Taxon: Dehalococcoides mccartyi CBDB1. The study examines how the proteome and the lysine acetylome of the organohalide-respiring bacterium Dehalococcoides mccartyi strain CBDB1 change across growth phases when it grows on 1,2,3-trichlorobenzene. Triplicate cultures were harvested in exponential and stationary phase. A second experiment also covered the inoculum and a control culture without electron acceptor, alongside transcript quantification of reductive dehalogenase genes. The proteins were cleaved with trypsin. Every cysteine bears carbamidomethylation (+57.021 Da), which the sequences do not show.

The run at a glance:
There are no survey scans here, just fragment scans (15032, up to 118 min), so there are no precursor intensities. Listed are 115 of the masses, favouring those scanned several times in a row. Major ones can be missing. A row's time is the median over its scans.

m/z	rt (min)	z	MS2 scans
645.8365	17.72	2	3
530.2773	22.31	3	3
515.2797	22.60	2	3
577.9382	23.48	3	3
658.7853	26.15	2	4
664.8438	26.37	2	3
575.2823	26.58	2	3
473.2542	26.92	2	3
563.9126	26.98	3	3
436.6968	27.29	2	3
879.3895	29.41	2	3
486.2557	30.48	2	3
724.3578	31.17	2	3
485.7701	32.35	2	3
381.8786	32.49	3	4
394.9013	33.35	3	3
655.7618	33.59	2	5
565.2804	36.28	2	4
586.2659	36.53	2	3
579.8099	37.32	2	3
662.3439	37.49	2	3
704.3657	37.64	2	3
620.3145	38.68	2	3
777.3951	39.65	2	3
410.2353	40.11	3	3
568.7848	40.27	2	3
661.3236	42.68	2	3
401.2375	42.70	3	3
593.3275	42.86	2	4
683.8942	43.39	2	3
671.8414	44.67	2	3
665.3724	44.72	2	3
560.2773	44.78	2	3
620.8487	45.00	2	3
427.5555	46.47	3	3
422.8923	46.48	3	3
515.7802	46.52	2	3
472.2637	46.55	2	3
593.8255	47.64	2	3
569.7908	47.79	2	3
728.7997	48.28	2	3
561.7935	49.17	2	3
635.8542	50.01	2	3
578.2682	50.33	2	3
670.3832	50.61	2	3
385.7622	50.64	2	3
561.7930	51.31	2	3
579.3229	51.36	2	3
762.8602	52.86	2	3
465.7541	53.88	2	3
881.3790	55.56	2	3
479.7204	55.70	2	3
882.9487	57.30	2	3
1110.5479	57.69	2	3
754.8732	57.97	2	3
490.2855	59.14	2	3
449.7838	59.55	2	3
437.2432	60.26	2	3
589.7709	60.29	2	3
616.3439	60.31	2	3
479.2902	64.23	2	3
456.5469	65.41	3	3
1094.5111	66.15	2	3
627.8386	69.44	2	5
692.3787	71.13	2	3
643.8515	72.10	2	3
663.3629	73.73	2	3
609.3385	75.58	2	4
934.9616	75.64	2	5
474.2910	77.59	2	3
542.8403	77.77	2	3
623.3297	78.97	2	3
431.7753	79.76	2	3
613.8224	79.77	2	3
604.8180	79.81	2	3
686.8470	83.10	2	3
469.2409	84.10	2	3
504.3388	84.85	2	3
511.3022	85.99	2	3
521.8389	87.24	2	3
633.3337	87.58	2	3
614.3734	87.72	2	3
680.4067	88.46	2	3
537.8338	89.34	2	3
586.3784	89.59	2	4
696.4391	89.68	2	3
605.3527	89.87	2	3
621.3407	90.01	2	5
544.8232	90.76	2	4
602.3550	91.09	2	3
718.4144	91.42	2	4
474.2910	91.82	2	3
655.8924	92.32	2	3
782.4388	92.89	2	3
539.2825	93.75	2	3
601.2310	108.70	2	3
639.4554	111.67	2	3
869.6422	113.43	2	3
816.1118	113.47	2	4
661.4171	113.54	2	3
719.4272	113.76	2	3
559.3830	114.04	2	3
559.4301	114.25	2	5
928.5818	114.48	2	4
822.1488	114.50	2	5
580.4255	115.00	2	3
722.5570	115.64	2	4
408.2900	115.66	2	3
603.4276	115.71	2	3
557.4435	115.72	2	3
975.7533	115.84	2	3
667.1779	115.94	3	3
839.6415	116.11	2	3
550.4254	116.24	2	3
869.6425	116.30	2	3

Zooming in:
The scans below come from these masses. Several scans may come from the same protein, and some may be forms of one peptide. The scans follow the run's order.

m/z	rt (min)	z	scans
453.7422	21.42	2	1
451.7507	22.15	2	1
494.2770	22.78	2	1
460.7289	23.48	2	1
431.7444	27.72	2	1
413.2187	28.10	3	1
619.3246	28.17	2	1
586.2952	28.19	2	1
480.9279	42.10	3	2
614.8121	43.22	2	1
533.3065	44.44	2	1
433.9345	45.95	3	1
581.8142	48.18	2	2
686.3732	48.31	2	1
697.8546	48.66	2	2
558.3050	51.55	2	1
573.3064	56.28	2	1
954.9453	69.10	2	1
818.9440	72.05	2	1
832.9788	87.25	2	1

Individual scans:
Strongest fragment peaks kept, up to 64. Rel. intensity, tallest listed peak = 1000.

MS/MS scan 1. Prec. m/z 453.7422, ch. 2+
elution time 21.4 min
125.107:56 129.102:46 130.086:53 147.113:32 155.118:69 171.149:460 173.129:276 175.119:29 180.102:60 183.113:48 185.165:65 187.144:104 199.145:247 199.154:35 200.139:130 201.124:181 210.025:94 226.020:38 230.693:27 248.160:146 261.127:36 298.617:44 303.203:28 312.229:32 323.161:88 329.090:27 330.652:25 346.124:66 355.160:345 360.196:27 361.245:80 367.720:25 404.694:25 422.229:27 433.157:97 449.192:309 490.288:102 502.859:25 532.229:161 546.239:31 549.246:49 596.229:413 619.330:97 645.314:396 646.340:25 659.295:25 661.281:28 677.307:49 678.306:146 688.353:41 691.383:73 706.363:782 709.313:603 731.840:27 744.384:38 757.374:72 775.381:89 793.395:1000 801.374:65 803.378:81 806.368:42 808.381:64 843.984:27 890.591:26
Top hit: LSSEEITK, very high
Fragment assignments: y1 = 147.113, y2 = 248.160, y3 = 361.245, y4 = 490.288, y5 = 619.330, y6 = 706.363, y7 = 793.395, b2 = 201.124, b5 = 546.239, y1-H2O = 129.102, y1-NH3 = 130.086, y6-H2O = 688.353, y7-H2O = 775.381, b2-H2O = 183.113, a2 = 173.129, internal-SEE = 346.124, internal-SSEE = 433.157

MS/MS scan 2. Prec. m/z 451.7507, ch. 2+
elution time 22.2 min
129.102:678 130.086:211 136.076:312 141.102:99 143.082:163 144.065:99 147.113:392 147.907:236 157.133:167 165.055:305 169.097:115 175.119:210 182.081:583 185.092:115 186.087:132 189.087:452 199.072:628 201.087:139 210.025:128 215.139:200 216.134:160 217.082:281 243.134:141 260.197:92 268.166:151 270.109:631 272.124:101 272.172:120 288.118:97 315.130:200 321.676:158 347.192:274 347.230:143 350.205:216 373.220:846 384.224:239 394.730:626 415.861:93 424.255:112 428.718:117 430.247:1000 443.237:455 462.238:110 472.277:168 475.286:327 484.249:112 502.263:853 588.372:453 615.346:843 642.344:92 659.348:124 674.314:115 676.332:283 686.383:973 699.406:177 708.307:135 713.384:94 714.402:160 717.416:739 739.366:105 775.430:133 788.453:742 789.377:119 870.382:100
Top hit: [Carbamyl]-AAELKAEK, high
Fragment assignments: y1 = 147.113, y3 = 347.192, y4 = 475.286, y5 = 588.372, y6 = 717.416, y7 = 788.453, y7++ = 394.730, b2 = 186.087, b3 = 315.130, y1-H2O = 129.102, y1-NH3 = 130.086, y6-H2O = 699.406, y6-H2O++ = 350.205, b7-NH3 = 739.366, p-NH3++ = 443.237

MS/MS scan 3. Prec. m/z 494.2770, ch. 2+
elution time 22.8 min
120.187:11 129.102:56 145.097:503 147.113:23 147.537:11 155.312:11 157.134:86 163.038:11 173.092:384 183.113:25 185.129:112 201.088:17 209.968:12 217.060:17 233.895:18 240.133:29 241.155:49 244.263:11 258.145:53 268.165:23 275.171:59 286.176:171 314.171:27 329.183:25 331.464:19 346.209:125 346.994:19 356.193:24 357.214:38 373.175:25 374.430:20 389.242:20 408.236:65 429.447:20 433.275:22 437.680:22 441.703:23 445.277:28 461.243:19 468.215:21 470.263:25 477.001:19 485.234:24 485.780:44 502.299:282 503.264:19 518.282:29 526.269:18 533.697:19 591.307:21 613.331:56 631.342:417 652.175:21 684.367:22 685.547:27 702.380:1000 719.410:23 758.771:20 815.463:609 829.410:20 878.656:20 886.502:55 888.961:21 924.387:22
Top hit: TAIAEGVAQK, very high
Fragment assignments: y1 = 147.113, y2 = 275.171, y3 = 346.209, y4 = 445.277, y5 = 502.299, y6 = 631.342, y7 = 702.380, y8 = 815.463, y8++ = 408.236, y9 = 886.502, b2 = 173.092, b3 = 286.176, b4 = 357.214, y1-H2O = 129.102, y2-NH3 = 258.145, y3-NH3 = 329.183, y6-H2O = 613.331, y7-H2O = 684.367, b3-H2O = 268.165, a2 = 145.097, internal-AI-CO = 157.134, internal-AI = 185.129, internal-AE = 201.088, internal-IAE = 314.171, internal-GVAQ = 356.193

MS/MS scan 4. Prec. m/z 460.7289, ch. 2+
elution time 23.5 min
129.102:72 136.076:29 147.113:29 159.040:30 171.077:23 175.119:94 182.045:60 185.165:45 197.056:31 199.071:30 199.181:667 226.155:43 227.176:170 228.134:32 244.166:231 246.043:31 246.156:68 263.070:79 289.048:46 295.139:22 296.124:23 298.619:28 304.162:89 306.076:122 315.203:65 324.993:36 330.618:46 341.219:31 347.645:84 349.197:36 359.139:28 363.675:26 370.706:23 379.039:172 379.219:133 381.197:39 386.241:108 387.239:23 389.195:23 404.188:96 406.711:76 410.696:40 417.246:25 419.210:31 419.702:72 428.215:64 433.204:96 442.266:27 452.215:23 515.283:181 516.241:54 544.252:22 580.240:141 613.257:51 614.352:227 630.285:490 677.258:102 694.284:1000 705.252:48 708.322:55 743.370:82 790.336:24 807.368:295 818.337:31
Top hit: LLNM[Oxidation]EER, very high
Fragment assignments: y1 = 175.119, y2 = 304.162, y3 = 433.204, y4 = 580.240, y5 = 694.284, y5++ = 347.645, y6 = 807.368, y6++ = 404.188, b2 = 227.176, b3 = 341.219, y4-CH4SO = 516.241, y5-CH4SO = 630.285, y5-NH3 = 677.258, y6-CH4SO = 743.370, y6-NH3 = 790.336, a2 = 199.181, p-NH3++ = 452.215, internal-LN = 228.134

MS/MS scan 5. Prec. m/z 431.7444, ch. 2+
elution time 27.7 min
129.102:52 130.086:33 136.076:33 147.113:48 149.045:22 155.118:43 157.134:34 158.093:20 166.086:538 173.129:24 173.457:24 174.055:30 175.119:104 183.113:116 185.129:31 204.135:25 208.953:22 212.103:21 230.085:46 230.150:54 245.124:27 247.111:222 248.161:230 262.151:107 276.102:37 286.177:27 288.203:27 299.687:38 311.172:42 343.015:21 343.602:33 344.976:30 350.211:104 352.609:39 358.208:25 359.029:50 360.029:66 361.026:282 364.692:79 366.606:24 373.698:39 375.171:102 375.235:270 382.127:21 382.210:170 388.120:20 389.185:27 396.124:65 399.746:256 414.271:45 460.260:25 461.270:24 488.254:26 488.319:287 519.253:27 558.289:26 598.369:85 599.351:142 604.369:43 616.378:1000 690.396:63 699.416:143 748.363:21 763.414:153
Top hit: VM[Oxidation]QILSR, high
Fragment assignments: y1 = 175.119, y2 = 262.151, y3 = 375.235, y4 = 488.319, y5 = 616.378, y6 = 763.414, y6++ = 382.210, b2 = 247.111, b3 = 375.171, b4 = 488.254, y1-NH3 = 158.093, y2-NH3 = 245.124, y3-NH3 = 358.208, y5-H2O = 598.369, y5-NH3 = 599.351, y5-H2O++ = 299.687, y6-CH4SO = 699.416, y6-CH4SO++ = 350.211, y6-NH3++ = 373.698, b2-CH4SO = 183.113, b3-CH4SO = 311.172, a4 = 460.260, p-CH4SO++ = 399.746, internal-M[Oxidation]Q = 276.102, internal-M[Oxidation]QI = 389.185

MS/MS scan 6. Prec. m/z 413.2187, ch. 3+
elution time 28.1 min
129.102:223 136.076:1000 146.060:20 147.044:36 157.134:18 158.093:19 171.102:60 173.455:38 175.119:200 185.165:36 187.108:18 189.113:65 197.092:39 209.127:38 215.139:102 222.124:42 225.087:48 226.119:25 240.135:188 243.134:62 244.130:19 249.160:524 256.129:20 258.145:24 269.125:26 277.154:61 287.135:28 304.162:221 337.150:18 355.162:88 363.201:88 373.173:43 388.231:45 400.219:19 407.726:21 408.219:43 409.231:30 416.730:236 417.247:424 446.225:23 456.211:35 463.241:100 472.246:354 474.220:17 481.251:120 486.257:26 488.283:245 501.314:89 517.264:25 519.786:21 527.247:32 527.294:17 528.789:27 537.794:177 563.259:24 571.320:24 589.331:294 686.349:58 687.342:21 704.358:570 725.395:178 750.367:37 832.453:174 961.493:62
Top hit: YIEKDTALER, very high
Fragment assignments: y1 = 175.119, y2 = 304.162, y3 = 417.247, y3++ = 209.127, y4 = 488.283, y5 = 589.331, y6 = 704.358, y7 = 832.453, y7++ = 416.730, y8 = 961.493, y8++ = 481.251, y9++ = 537.794, b2 = 277.154, b6 = 750.367, y1-NH3 = 158.093, y2-NH3 = 287.135, y3-NH3 = 400.219, y5-H2O = 571.320, y6-H2O = 686.349, y7-H2O++ = 407.726, y7-NH3++ = 408.219, y8-H2O++ = 472.246, y9-H2O++ = 528.789, b4-NH3 = 517.264, a2 = 249.160, internal-IE-CO = 215.139, internal-EK-H2O = 240.135, internal-IE = 243.134, internal-KD = 244.130, internal-EK = 258.145, internal-EKD-H2O = 355.162, internal-EKD = 373.173, internal-EKDT = 474.220, internal-IEKD = 486.257, immonium Y = 136.076

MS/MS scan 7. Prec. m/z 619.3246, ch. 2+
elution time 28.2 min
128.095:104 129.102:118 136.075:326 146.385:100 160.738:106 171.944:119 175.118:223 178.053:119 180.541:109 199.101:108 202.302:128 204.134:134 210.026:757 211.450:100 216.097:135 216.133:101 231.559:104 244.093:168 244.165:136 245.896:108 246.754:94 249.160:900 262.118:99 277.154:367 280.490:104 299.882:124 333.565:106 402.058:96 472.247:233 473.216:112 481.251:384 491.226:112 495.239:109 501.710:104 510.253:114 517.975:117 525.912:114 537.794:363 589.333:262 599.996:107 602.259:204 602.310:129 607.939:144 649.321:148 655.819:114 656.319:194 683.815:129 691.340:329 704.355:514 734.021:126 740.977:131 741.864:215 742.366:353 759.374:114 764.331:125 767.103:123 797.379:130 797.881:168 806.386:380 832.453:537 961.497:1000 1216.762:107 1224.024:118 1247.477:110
The same neutral mass as scan 6, at another charge and at about the same time. Shared peaks include that scan's b2, y1, y5, y6, y7, y8, y8++ and y9++.
Top hit: YIEKDTALER, very high
Fragment assignments: y1 = 175.118, y5 = 589.333, y6 = 704.355, y7 = 832.453, y8 = 961.497, y8++ = 481.251, y9++ = 537.794, b2 = 277.154, b5 = 649.321, y8-H2O++ = 472.247, a2 = 249.160, immonium Y = 136.075

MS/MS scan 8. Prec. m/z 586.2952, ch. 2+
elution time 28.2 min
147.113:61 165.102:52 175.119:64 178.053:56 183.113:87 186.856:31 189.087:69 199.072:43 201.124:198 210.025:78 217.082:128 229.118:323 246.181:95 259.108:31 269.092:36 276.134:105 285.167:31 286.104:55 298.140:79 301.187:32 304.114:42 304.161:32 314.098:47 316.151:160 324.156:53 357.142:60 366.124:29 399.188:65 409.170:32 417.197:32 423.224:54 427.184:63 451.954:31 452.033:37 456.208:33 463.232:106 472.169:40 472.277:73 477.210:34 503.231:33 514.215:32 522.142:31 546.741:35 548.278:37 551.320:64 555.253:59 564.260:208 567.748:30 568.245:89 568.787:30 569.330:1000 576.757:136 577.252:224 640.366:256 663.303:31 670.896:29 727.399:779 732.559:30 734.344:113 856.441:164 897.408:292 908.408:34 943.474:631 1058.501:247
Top hit: LDSESAPPEVK, very high
Fragment assignments: y1 = 147.113, y2 = 246.181, y4 = 472.277, y5 = 569.330, y5++ = 285.167, y6 = 640.366, y7 = 727.399, y8 = 856.441, y9 = 943.474, y10 = 1058.501, b2 = 229.118, b3 = 316.151, y5-H2O = 551.320, y9-H2O++ = 463.232, b3-H2O = 298.140, b4-H2O = 427.184, b5-H2O = 514.215, b9-H2O = 908.408, a2 = 201.124, internal-SE-CO = 189.087, internal-SE-H2O = 199.072, internal-SE = 217.082, internal-SES-H2O = 286.104, internal-SES = 304.114, internal-PPE = 324.156, internal-PPEV = 423.224

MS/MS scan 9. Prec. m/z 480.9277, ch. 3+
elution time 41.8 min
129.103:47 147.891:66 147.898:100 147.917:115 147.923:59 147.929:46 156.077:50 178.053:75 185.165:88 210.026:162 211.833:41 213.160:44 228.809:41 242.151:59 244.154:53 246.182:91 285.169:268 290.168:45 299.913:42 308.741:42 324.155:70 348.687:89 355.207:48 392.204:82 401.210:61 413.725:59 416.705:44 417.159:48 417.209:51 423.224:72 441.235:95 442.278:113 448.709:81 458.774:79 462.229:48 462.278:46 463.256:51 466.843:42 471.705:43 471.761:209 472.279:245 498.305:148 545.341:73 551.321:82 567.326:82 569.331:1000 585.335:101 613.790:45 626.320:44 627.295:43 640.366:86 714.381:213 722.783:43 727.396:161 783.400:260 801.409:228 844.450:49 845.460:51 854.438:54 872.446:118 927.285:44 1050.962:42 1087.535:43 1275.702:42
Relative to scan 8, the neutral mass is about 269.19 Da heavier. Recurring here: that scan's y2, y4, y5, y5++, y6 and y7. Moved by the same mass: scan 8's b2 to 498.305 (b4 here), b3 to 585.335 (b5 here).
Top hit: LRLDSESAPPEVK, very high
Fragment assignments: y2 = 246.182, y4 = 472.279, y5 = 569.331, y5++ = 285.169, y6 = 640.366, y7 = 727.396, b4 = 498.305, b5 = 585.335, b6 = 714.381, b7 = 801.409, b7++ = 401.210, b8 = 872.446, y1-H2O = 129.103, y5-H2O = 551.321, b5-H2O = 567.326, b6-H2O++ = 348.687, b7-H2O = 783.400, b7-H2O++ = 392.204, b8-H2O = 854.438, a8 = 844.450, internal-PPE = 324.155, internal-PPEV = 423.224, a8 iso1 = 845.460

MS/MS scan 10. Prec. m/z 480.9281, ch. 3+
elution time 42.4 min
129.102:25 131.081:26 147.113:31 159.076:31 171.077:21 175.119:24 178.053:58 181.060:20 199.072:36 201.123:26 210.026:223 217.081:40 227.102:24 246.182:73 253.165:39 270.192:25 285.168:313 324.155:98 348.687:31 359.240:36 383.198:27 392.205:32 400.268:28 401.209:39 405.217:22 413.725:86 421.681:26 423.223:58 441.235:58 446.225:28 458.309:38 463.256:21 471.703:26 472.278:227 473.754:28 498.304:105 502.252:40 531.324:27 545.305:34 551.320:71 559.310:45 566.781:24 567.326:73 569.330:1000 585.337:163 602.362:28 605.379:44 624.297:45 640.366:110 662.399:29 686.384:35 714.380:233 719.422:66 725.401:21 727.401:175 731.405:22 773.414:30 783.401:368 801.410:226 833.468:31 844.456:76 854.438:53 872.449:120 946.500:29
Same precursor as scan 9. The peaks in common include that scan's b7++, b8, y2, y4, y5, y5++, y6 and y7.
Top hit: LRLDSESAPPEVK, very high
Fragment assignments: y1 = 147.113, y2 = 246.182, y4 = 472.278, y5 = 569.330, y5++ = 285.168, y6 = 640.366, y7 = 727.401, b2 = 270.192, b4 = 498.304, b5 = 585.337, b6 = 714.380, b7 = 801.410, b7++ = 401.209, b8 = 872.449, y1-H2O = 129.102, y5-H2O = 551.320, b2-NH3 = 253.165, b5-H2O = 567.326, b6-H2O++ = 348.687, b7-H2O = 783.401, b7-H2O++ = 392.205, b8-H2O = 854.438, a6 = 686.384, a7 = 773.414, a8 = 844.456, internal-SA-CO = 131.081, internal-SA = 159.076, internal-SE-H2O = 199.072, internal-SE = 217.081, internal-PE = 227.102, internal-PPE = 324.155, internal-PPEV = 423.223
Further peaks fit a co-eluting peptide: DKTTIIDGEGSAEAIKDR (4+, m/z 480.50): y1 = 175.119, b4 = 446.225, y4 = 531.324, b5 = 559.310, y5 = 602.362, y6 = 731.405, y9 = 946.500

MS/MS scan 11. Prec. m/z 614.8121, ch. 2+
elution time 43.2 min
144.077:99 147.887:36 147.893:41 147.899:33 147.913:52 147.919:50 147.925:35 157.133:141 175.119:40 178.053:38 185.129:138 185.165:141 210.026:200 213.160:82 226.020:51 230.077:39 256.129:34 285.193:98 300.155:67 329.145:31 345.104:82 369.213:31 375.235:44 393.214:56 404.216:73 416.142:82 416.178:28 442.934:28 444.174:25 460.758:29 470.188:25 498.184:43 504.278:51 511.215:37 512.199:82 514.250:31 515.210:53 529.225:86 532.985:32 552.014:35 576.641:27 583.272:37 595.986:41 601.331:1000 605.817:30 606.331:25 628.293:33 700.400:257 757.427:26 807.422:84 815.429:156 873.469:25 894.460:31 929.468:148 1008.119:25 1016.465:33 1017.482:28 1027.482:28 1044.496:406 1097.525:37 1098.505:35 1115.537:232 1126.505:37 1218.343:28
Top hit: IADNDVPESLR, very high
Fragment assignments: y1 = 175.119, y3 = 375.235, y4 = 504.278, y5 = 601.331, y6 = 700.400, y7 = 815.429, y8 = 929.468, y9 = 1044.496, y10 = 1115.537, b2 = 185.129, b3 = 300.155, b5 = 529.225, b6 = 628.293, y10-H2O = 1097.525, y10-NH3 = 1098.505, b5-H2O = 511.215, b5-NH3 = 512.199, a2 = 157.133, internal-DN = 230.077, internal-NDV = 329.145, internal-DND = 345.104, internal-ADND = 416.142, internal-DNDV = 444.174

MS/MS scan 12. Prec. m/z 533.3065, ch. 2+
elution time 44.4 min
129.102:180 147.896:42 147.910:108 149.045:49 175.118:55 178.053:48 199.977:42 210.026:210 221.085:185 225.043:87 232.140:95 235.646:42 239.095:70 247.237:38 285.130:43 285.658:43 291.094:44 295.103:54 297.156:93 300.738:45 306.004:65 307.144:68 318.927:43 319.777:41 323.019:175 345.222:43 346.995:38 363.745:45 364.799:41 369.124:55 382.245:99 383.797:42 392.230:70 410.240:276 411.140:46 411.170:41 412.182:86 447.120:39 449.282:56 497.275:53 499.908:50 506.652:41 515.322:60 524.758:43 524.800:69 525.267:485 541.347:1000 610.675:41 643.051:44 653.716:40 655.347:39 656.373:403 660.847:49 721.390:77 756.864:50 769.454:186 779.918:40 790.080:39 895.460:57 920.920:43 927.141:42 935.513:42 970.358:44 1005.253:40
Top hit: [Gln->pyro-Glu]-QGKIDPVIGR, very high
Fragment assignments: y1 = 175.118, y2 = 232.140, y3 = 345.222, y5 = 541.347, y6 = 656.373, y7 = 769.454, y8++ = 449.282, b3 = 297.156, b4 = 410.240, b5 = 525.267, b7 = 721.390, b4-H2O = 392.230, a4 = 382.245, a5 = 497.275

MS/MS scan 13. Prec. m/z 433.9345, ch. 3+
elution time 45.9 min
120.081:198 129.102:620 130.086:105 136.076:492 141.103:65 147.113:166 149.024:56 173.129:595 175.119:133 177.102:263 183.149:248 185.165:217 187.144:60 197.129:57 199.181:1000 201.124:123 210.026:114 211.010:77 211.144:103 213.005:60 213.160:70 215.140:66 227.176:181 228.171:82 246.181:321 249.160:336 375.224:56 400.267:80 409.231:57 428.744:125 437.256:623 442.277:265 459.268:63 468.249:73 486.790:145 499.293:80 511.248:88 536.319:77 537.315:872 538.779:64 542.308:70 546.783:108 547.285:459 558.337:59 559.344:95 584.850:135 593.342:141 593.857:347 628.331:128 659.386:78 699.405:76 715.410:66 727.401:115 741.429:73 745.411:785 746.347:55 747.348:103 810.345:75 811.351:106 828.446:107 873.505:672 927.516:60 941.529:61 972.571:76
Top hit: IITVKGEAIEVK, very high
Fragment assignments: y1 = 147.113, y2 = 246.181, y3 = 375.224, y5 = 559.344, y7 = 745.411, y8 = 873.505, y8++ = 437.256, y9 = 972.571, y9++ = 486.790, y10++ = 537.315, y11++ = 593.857, b2 = 227.176, y1-H2O = 129.102, y1-NH3 = 130.086, y2-H2O = 228.171, y7-H2O = 727.401, y8-NH3++ = 428.744, y11-H2O++ = 584.850, a2 = 199.181, internal-TV-CO = 173.129, internal-IT-CO = 187.144, internal-IT-H2O = 197.129, internal-TV = 201.124, internal-IT = 215.140

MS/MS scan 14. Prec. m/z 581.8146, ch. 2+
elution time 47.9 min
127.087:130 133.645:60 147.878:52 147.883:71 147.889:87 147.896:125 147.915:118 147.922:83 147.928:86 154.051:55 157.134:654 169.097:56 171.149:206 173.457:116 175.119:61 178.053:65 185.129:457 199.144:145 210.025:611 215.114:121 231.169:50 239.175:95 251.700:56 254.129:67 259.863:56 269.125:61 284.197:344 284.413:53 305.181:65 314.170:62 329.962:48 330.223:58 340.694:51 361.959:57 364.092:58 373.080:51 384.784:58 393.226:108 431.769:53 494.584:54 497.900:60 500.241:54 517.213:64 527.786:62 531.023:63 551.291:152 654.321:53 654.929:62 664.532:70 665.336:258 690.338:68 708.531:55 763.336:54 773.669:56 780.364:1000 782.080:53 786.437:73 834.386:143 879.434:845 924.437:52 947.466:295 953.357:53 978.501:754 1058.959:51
Top hit: AIVVDNSAAFR, very high
Fragment assignments: y1 = 175.119, y3 = 393.226, y5 = 551.291, y6 = 665.336, y7 = 780.364, y8 = 879.434, y9 = 978.501, b2 = 185.129, b3 = 284.197, y7-NH3 = 763.336, a2 = 157.134, internal-VV-CO = 171.149, internal-VV = 199.144, internal-VVD = 314.170

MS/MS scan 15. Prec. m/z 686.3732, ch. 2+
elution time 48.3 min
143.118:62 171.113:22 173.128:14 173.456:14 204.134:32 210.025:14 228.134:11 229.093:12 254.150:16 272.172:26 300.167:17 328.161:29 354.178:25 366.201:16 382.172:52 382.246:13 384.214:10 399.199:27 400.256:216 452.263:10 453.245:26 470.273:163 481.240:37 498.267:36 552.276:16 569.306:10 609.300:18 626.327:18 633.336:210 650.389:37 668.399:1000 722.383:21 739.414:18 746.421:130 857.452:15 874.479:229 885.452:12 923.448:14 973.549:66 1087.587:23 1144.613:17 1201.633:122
Top hit: AVGGNVQIYPTPR, very high
Fragment assignments: y2 = 272.172, y4 = 470.273, y5 = 633.336, y6 = 746.421, y7 = 874.479, y8 = 973.549, y9 = 1087.587, y10 = 1144.613, y11 = 1201.633, b2 = 171.113, b3 = 228.134, b5 = 399.199, b6 = 498.267, b7 = 626.327, b8 = 739.414, y4-H2O = 452.263, y4-NH3 = 453.245, y7-NH3 = 857.452, b5-NH3 = 382.172, b6-NH3 = 481.240, b7-NH3 = 609.300, b8-NH3 = 722.383, b9-NH3 = 885.452, a2 = 143.118, internal-GGN = 229.093, internal-VGGN = 328.161

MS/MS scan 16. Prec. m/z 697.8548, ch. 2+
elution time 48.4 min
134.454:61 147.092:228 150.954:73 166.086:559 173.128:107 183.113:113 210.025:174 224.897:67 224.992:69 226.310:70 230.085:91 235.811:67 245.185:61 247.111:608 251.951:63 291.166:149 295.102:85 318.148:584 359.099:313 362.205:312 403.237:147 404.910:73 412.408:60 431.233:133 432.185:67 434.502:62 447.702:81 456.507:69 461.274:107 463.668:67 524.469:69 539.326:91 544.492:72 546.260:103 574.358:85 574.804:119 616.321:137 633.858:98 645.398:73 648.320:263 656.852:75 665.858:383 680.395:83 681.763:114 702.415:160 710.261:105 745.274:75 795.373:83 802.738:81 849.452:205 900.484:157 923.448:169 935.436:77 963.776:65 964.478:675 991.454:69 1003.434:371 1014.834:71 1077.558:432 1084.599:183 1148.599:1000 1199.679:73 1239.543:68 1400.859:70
Top hit: VM[Oxidation]ALDM[Oxidation]GALVAGSK, very high
Fragment assignments: y3 = 291.166, y4 = 362.205, y5 = 461.274, y6 = 574.358, y7 = 645.398, y8 = 702.415, y9 = 849.452, y10 = 964.478, y11 = 1077.558, y12 = 1148.599, y12++ = 574.804, y13++ = 648.320, b2 = 247.111, b3 = 318.148, b4 = 431.233, b5 = 546.260, y10-CH4SO = 900.484, y12-CH4SO = 1084.599, y13-CH4SO++ = 616.321, b2-CH4SO = 183.113, a4 = 403.237, p-CH4SO++ = 665.858

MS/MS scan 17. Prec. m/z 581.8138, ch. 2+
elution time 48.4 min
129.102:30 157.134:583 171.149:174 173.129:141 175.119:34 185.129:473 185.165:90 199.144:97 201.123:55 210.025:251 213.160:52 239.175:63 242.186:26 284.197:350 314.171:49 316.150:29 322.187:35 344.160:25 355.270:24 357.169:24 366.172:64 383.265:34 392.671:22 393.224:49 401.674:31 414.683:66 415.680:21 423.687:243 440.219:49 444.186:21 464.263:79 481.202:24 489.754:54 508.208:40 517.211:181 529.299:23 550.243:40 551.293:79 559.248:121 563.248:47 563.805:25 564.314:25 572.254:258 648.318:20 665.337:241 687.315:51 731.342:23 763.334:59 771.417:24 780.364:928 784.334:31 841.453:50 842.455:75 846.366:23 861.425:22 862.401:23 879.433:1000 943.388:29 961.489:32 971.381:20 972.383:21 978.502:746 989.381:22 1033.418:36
The same precursor as scan 14. The peaks in common include that scan's b3, y1, y3, y5, y6, y7, y8 and y9.
Top hit: AIVVDNSAAFR, very high
Fragment assignments: y1 = 175.119, y2 = 322.187, y3 = 393.224, y4 = 464.263, y5 = 551.293, y6 = 665.337, y7 = 780.364, y8 = 879.433, y8++ = 440.219, y9 = 978.502, y9++ = 489.754, b2 = 185.129, b3 = 284.197, b4 = 383.265, y7-NH3 = 763.334, y8-H2O = 861.425, y8-NH3 = 862.401, a2 = 157.134, a4 = 355.270, internal-VV-CO = 171.149, internal-IV-CO = 185.165, internal-VV = 199.144, internal-IV = 213.160, internal-VVD = 314.171

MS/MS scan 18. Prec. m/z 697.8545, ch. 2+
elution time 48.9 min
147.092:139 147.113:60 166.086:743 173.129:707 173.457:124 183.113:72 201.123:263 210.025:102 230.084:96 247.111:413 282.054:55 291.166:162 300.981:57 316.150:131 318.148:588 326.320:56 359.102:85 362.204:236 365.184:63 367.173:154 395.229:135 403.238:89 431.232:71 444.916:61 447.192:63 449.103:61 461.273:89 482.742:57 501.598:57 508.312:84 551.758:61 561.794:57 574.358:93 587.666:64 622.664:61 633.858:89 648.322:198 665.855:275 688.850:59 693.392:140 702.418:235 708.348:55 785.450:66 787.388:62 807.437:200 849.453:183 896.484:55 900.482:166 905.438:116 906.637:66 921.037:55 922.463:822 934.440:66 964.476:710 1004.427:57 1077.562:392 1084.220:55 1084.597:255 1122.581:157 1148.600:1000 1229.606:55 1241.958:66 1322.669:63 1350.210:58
Same precursor as scan 16. Shared peaks include scan 16's y5, y6, y8, y9, y10, y11, y12 and y13++.
Top hit: VM[Oxidation]ALDM[Oxidation]GALVAGSK, very high
Fragment assignments: y1 = 147.113, y3 = 291.166, y4 = 362.204, y5 = 461.273, y6 = 574.358, y8 = 702.418, y9 = 849.453, y10 = 964.476, y10++ = 482.742, y11 = 1077.562, y12 = 1148.600, y13++ = 648.322, b2 = 247.111, b3 = 318.148, b4 = 431.232, b9 = 934.440, y9-CH4SO = 785.450, y10-CH4SO = 900.482, y12-CH4SO = 1084.597, b2-CH4SO = 183.113, a4 = 403.238, p-CH4SO++ = 665.855, p-H2O++ = 688.850, internal-M[Oxidation]ALD = 447.192

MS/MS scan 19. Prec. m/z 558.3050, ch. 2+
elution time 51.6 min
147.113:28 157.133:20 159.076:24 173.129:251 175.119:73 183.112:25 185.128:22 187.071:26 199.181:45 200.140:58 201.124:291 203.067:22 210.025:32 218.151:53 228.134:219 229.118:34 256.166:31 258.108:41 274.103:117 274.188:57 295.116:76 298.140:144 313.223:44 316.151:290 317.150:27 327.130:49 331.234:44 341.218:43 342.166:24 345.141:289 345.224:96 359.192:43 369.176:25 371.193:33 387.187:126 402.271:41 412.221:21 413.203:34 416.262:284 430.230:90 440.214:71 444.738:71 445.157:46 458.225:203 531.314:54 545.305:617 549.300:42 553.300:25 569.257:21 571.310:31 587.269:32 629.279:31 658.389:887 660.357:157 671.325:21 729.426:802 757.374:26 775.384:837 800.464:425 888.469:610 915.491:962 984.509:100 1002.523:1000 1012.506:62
Top hit: ISDAALEAAVR, very high
Fragment assignments: y1 = 175.119, y2 = 274.188, y3 = 345.224, y4 = 416.262, y5 = 545.305, y6 = 658.389, y7 = 729.426, y8 = 800.464, y9 = 915.491, y10 = 1002.523, b2 = 201.124, b3 = 316.151, b4 = 387.187, b5 = 458.225, b6 = 571.310, y10-H2O = 984.509, b2-H2O = 183.112, b3-H2O = 298.140, b4-H2O = 369.176, b5-H2O = 440.214, b6-H2O = 553.300, a2 = 173.129, a4 = 359.192, a5 = 430.230, p-H2O++ = 549.300, internal-AL-CO = 157.133, internal-DA-CO = 159.076, internal-AL = 185.128, internal-DA = 187.071, internal-SD = 203.067, internal-AAL = 256.166, internal-DAA = 258.108, internal-SDA = 274.103, internal-SDAA = 345.141, internal-DAAL = 371.193
Further peaks fit a co-eluting peptide: GGIIDEEALAK (2+, m/z 558.30): y1 = 147.113, y2 = 218.151, b3 = 228.134, y3 = 331.234, b4 = 341.218, y4 = 402.271, y5 = 531.314, y6 = 660.357, y7 = 775.384, y8 = 888.469

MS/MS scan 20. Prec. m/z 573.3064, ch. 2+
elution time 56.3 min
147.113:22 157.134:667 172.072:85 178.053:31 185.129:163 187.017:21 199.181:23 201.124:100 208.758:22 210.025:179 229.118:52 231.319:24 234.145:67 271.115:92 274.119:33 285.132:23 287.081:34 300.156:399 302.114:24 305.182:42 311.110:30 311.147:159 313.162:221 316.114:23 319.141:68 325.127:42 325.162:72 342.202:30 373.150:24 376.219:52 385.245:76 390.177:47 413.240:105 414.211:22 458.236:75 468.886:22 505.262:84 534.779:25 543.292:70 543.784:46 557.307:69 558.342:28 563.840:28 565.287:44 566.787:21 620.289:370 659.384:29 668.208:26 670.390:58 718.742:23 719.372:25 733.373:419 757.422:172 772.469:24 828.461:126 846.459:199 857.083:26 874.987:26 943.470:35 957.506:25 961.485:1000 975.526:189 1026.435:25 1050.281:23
Top hit: AIDLIDEAASK, very high
Fragment assignments: y1 = 147.113, y2 = 234.145, y3 = 305.182, y4 = 376.219, y5 = 505.262, y6 = 620.289, y7 = 733.373, y8 = 846.459, y9 = 961.485, b2 = 185.129, b3 = 300.156, b4 = 413.240, y9-H2O = 943.470, a2 = 157.134, a4 = 385.245, internal-ID-CO = 201.124, internal-ID = 229.118, internal-DEA = 316.114, internal-IDL = 342.202

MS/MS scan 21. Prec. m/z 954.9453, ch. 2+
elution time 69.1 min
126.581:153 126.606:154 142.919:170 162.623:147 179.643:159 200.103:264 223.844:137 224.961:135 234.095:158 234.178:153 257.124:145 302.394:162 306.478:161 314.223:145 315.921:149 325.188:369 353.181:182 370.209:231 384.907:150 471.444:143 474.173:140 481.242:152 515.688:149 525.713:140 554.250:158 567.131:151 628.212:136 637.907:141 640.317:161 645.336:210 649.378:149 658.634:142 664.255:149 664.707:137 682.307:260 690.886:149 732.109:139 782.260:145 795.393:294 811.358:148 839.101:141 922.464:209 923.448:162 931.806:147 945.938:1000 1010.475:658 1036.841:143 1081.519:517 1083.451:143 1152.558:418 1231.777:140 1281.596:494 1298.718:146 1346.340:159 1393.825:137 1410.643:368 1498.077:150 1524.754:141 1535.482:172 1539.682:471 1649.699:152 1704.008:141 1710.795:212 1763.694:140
Top hit: QAGIEEEAASQLQDYEK, very high
Fragment assignments: y4 = 554.250, y5 = 682.307, y6 = 795.393, y7 = 923.448, y8 = 1010.475, y9 = 1081.519, y10 = 1152.558, y11 = 1281.596, y12 = 1410.643, y13 = 1539.682, b2 = 200.103, b3 = 257.124, b4 = 370.209, b4-NH3 = 353.181, b5-H2O = 481.242, b8-NH3 = 811.358, p-H2O++ = 945.938

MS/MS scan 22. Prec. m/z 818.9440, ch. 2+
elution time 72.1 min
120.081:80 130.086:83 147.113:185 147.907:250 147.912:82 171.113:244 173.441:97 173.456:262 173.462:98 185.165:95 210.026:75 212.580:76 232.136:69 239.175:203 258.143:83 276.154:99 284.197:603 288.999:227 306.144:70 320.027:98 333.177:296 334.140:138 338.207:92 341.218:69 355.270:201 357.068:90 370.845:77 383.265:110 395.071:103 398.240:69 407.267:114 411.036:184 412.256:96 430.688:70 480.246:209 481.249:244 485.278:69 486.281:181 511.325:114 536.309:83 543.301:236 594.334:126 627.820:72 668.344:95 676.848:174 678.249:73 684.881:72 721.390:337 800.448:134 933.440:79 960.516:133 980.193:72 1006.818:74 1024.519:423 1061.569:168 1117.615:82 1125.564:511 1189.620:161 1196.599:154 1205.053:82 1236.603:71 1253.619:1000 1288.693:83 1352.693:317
Top hit: VAIVGATGM[Oxidation]VGQEFIK via the M+1 peak, very high
Fragment assignments: y1 = 147.113, y3 = 407.267, y4 = 536.309, y6 = 721.390, y9 = 1024.519, y10 = 1125.564, y11 = 1196.599, y12 = 1253.619, y13 = 1352.693, y13++ = 676.848, b2 = 171.113, b3 = 284.197, b4 = 383.265, b6 = 511.325, y1-NH3 = 130.086, y9-CH4SO = 960.516, y10-CH4SO = 1061.569, y12-CH4SO = 1189.620, y12-NH3 = 1236.603, y13-CH4SO = 1288.693, a4 = 355.270, internal-AIVG = 341.218, immonium F = 120.081

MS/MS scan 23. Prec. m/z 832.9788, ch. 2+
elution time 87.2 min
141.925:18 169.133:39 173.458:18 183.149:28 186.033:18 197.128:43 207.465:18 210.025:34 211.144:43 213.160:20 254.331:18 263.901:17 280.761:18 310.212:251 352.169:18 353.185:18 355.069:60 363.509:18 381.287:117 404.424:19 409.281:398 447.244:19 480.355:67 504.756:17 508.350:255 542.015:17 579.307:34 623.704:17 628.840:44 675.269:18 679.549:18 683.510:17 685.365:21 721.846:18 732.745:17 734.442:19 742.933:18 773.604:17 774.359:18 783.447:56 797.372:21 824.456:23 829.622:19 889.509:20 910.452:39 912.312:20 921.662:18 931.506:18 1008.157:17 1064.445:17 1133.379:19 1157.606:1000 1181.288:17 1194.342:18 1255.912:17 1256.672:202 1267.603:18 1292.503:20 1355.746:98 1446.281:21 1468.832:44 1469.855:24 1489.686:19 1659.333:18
Top hit: VPLVVPEVNIEDITK, high
Fragment assignments: y8 = 931.506, y10 = 1157.606, y10++ = 579.307, y11 = 1256.672, y11++ = 628.840, y12 = 1355.746, y13 = 1468.832, y14++ = 783.447, b2 = 197.128, b3 = 310.212, b4 = 409.281, b5 = 508.350, b7 = 734.442, a2 = 169.133, a4 = 381.287, a5 = 480.355, p-NH3++ = 824.456, internal-PL-CO = 183.149, internal-PL = 211.144, internal-LV = 213.160

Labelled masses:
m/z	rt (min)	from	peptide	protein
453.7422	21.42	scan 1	LSSEEITK	clpA
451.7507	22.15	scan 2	[Carbamyl]-AAELKAEK	clpA
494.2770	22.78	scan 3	TAIAEGVAQK	clpA
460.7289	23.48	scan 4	LLNM[Oxidation]EER	clpA
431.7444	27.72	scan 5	VM[Oxidation]QILSR	clpA
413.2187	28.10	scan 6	YIEKDTALER	clpA
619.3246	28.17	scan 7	YIEKDTALER	clpA
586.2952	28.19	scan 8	LDSESAPPEVK	clpA
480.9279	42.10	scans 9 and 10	LRLDSESAPPEVK	clpA
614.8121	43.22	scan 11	IADNDVPESLR	clpA
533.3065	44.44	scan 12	[Gln->pyro-Glu]-QGKIDPVIGR	clpA
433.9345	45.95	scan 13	IITVKGEAIEVK	asd
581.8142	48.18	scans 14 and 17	AIVVDNSAAFR	asd
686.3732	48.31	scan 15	AVGGNVQIYPTPR	clpA
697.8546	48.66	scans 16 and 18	VM[Oxidation]ALDM[Oxidation]GALVAGSK	clpA
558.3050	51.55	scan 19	ISDAALEAAVR	clpA
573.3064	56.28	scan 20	AIDLIDEAASK	clpA
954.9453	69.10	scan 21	QAGIEEEAASQLQDYEK	clpA
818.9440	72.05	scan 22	VAIVGATGM[Oxidation]VGQEFIK via the M+1 peak	asd
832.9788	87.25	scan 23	VPLVVPEVNIEDITK	asd

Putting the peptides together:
- Scans 1, 2, 3, 4, 5, 6, 7, 8, 9, 10, 11, 12, 15, 16, 18, 19, 20 and 21: 15 peptides of ATP-dependent Clp protease, ATP-binding subunit ClpC (clpA, A0A916KN40). These scans cover residues 55-62, 74-86, 175-184, 191-197, 214-234, 238-251, 323-332, 366-376, 391-414, 422-446 and 498-504 of its 812 residues.
- Scans 13, 14, 17, 22 and 23: 4 peptides of Aspartate-semialdehyde dehydrogenase (asd, A0A916KMJ8). These scans cover residues 5-20, 44-55, 89-99 and 104-118 of its 338 residues.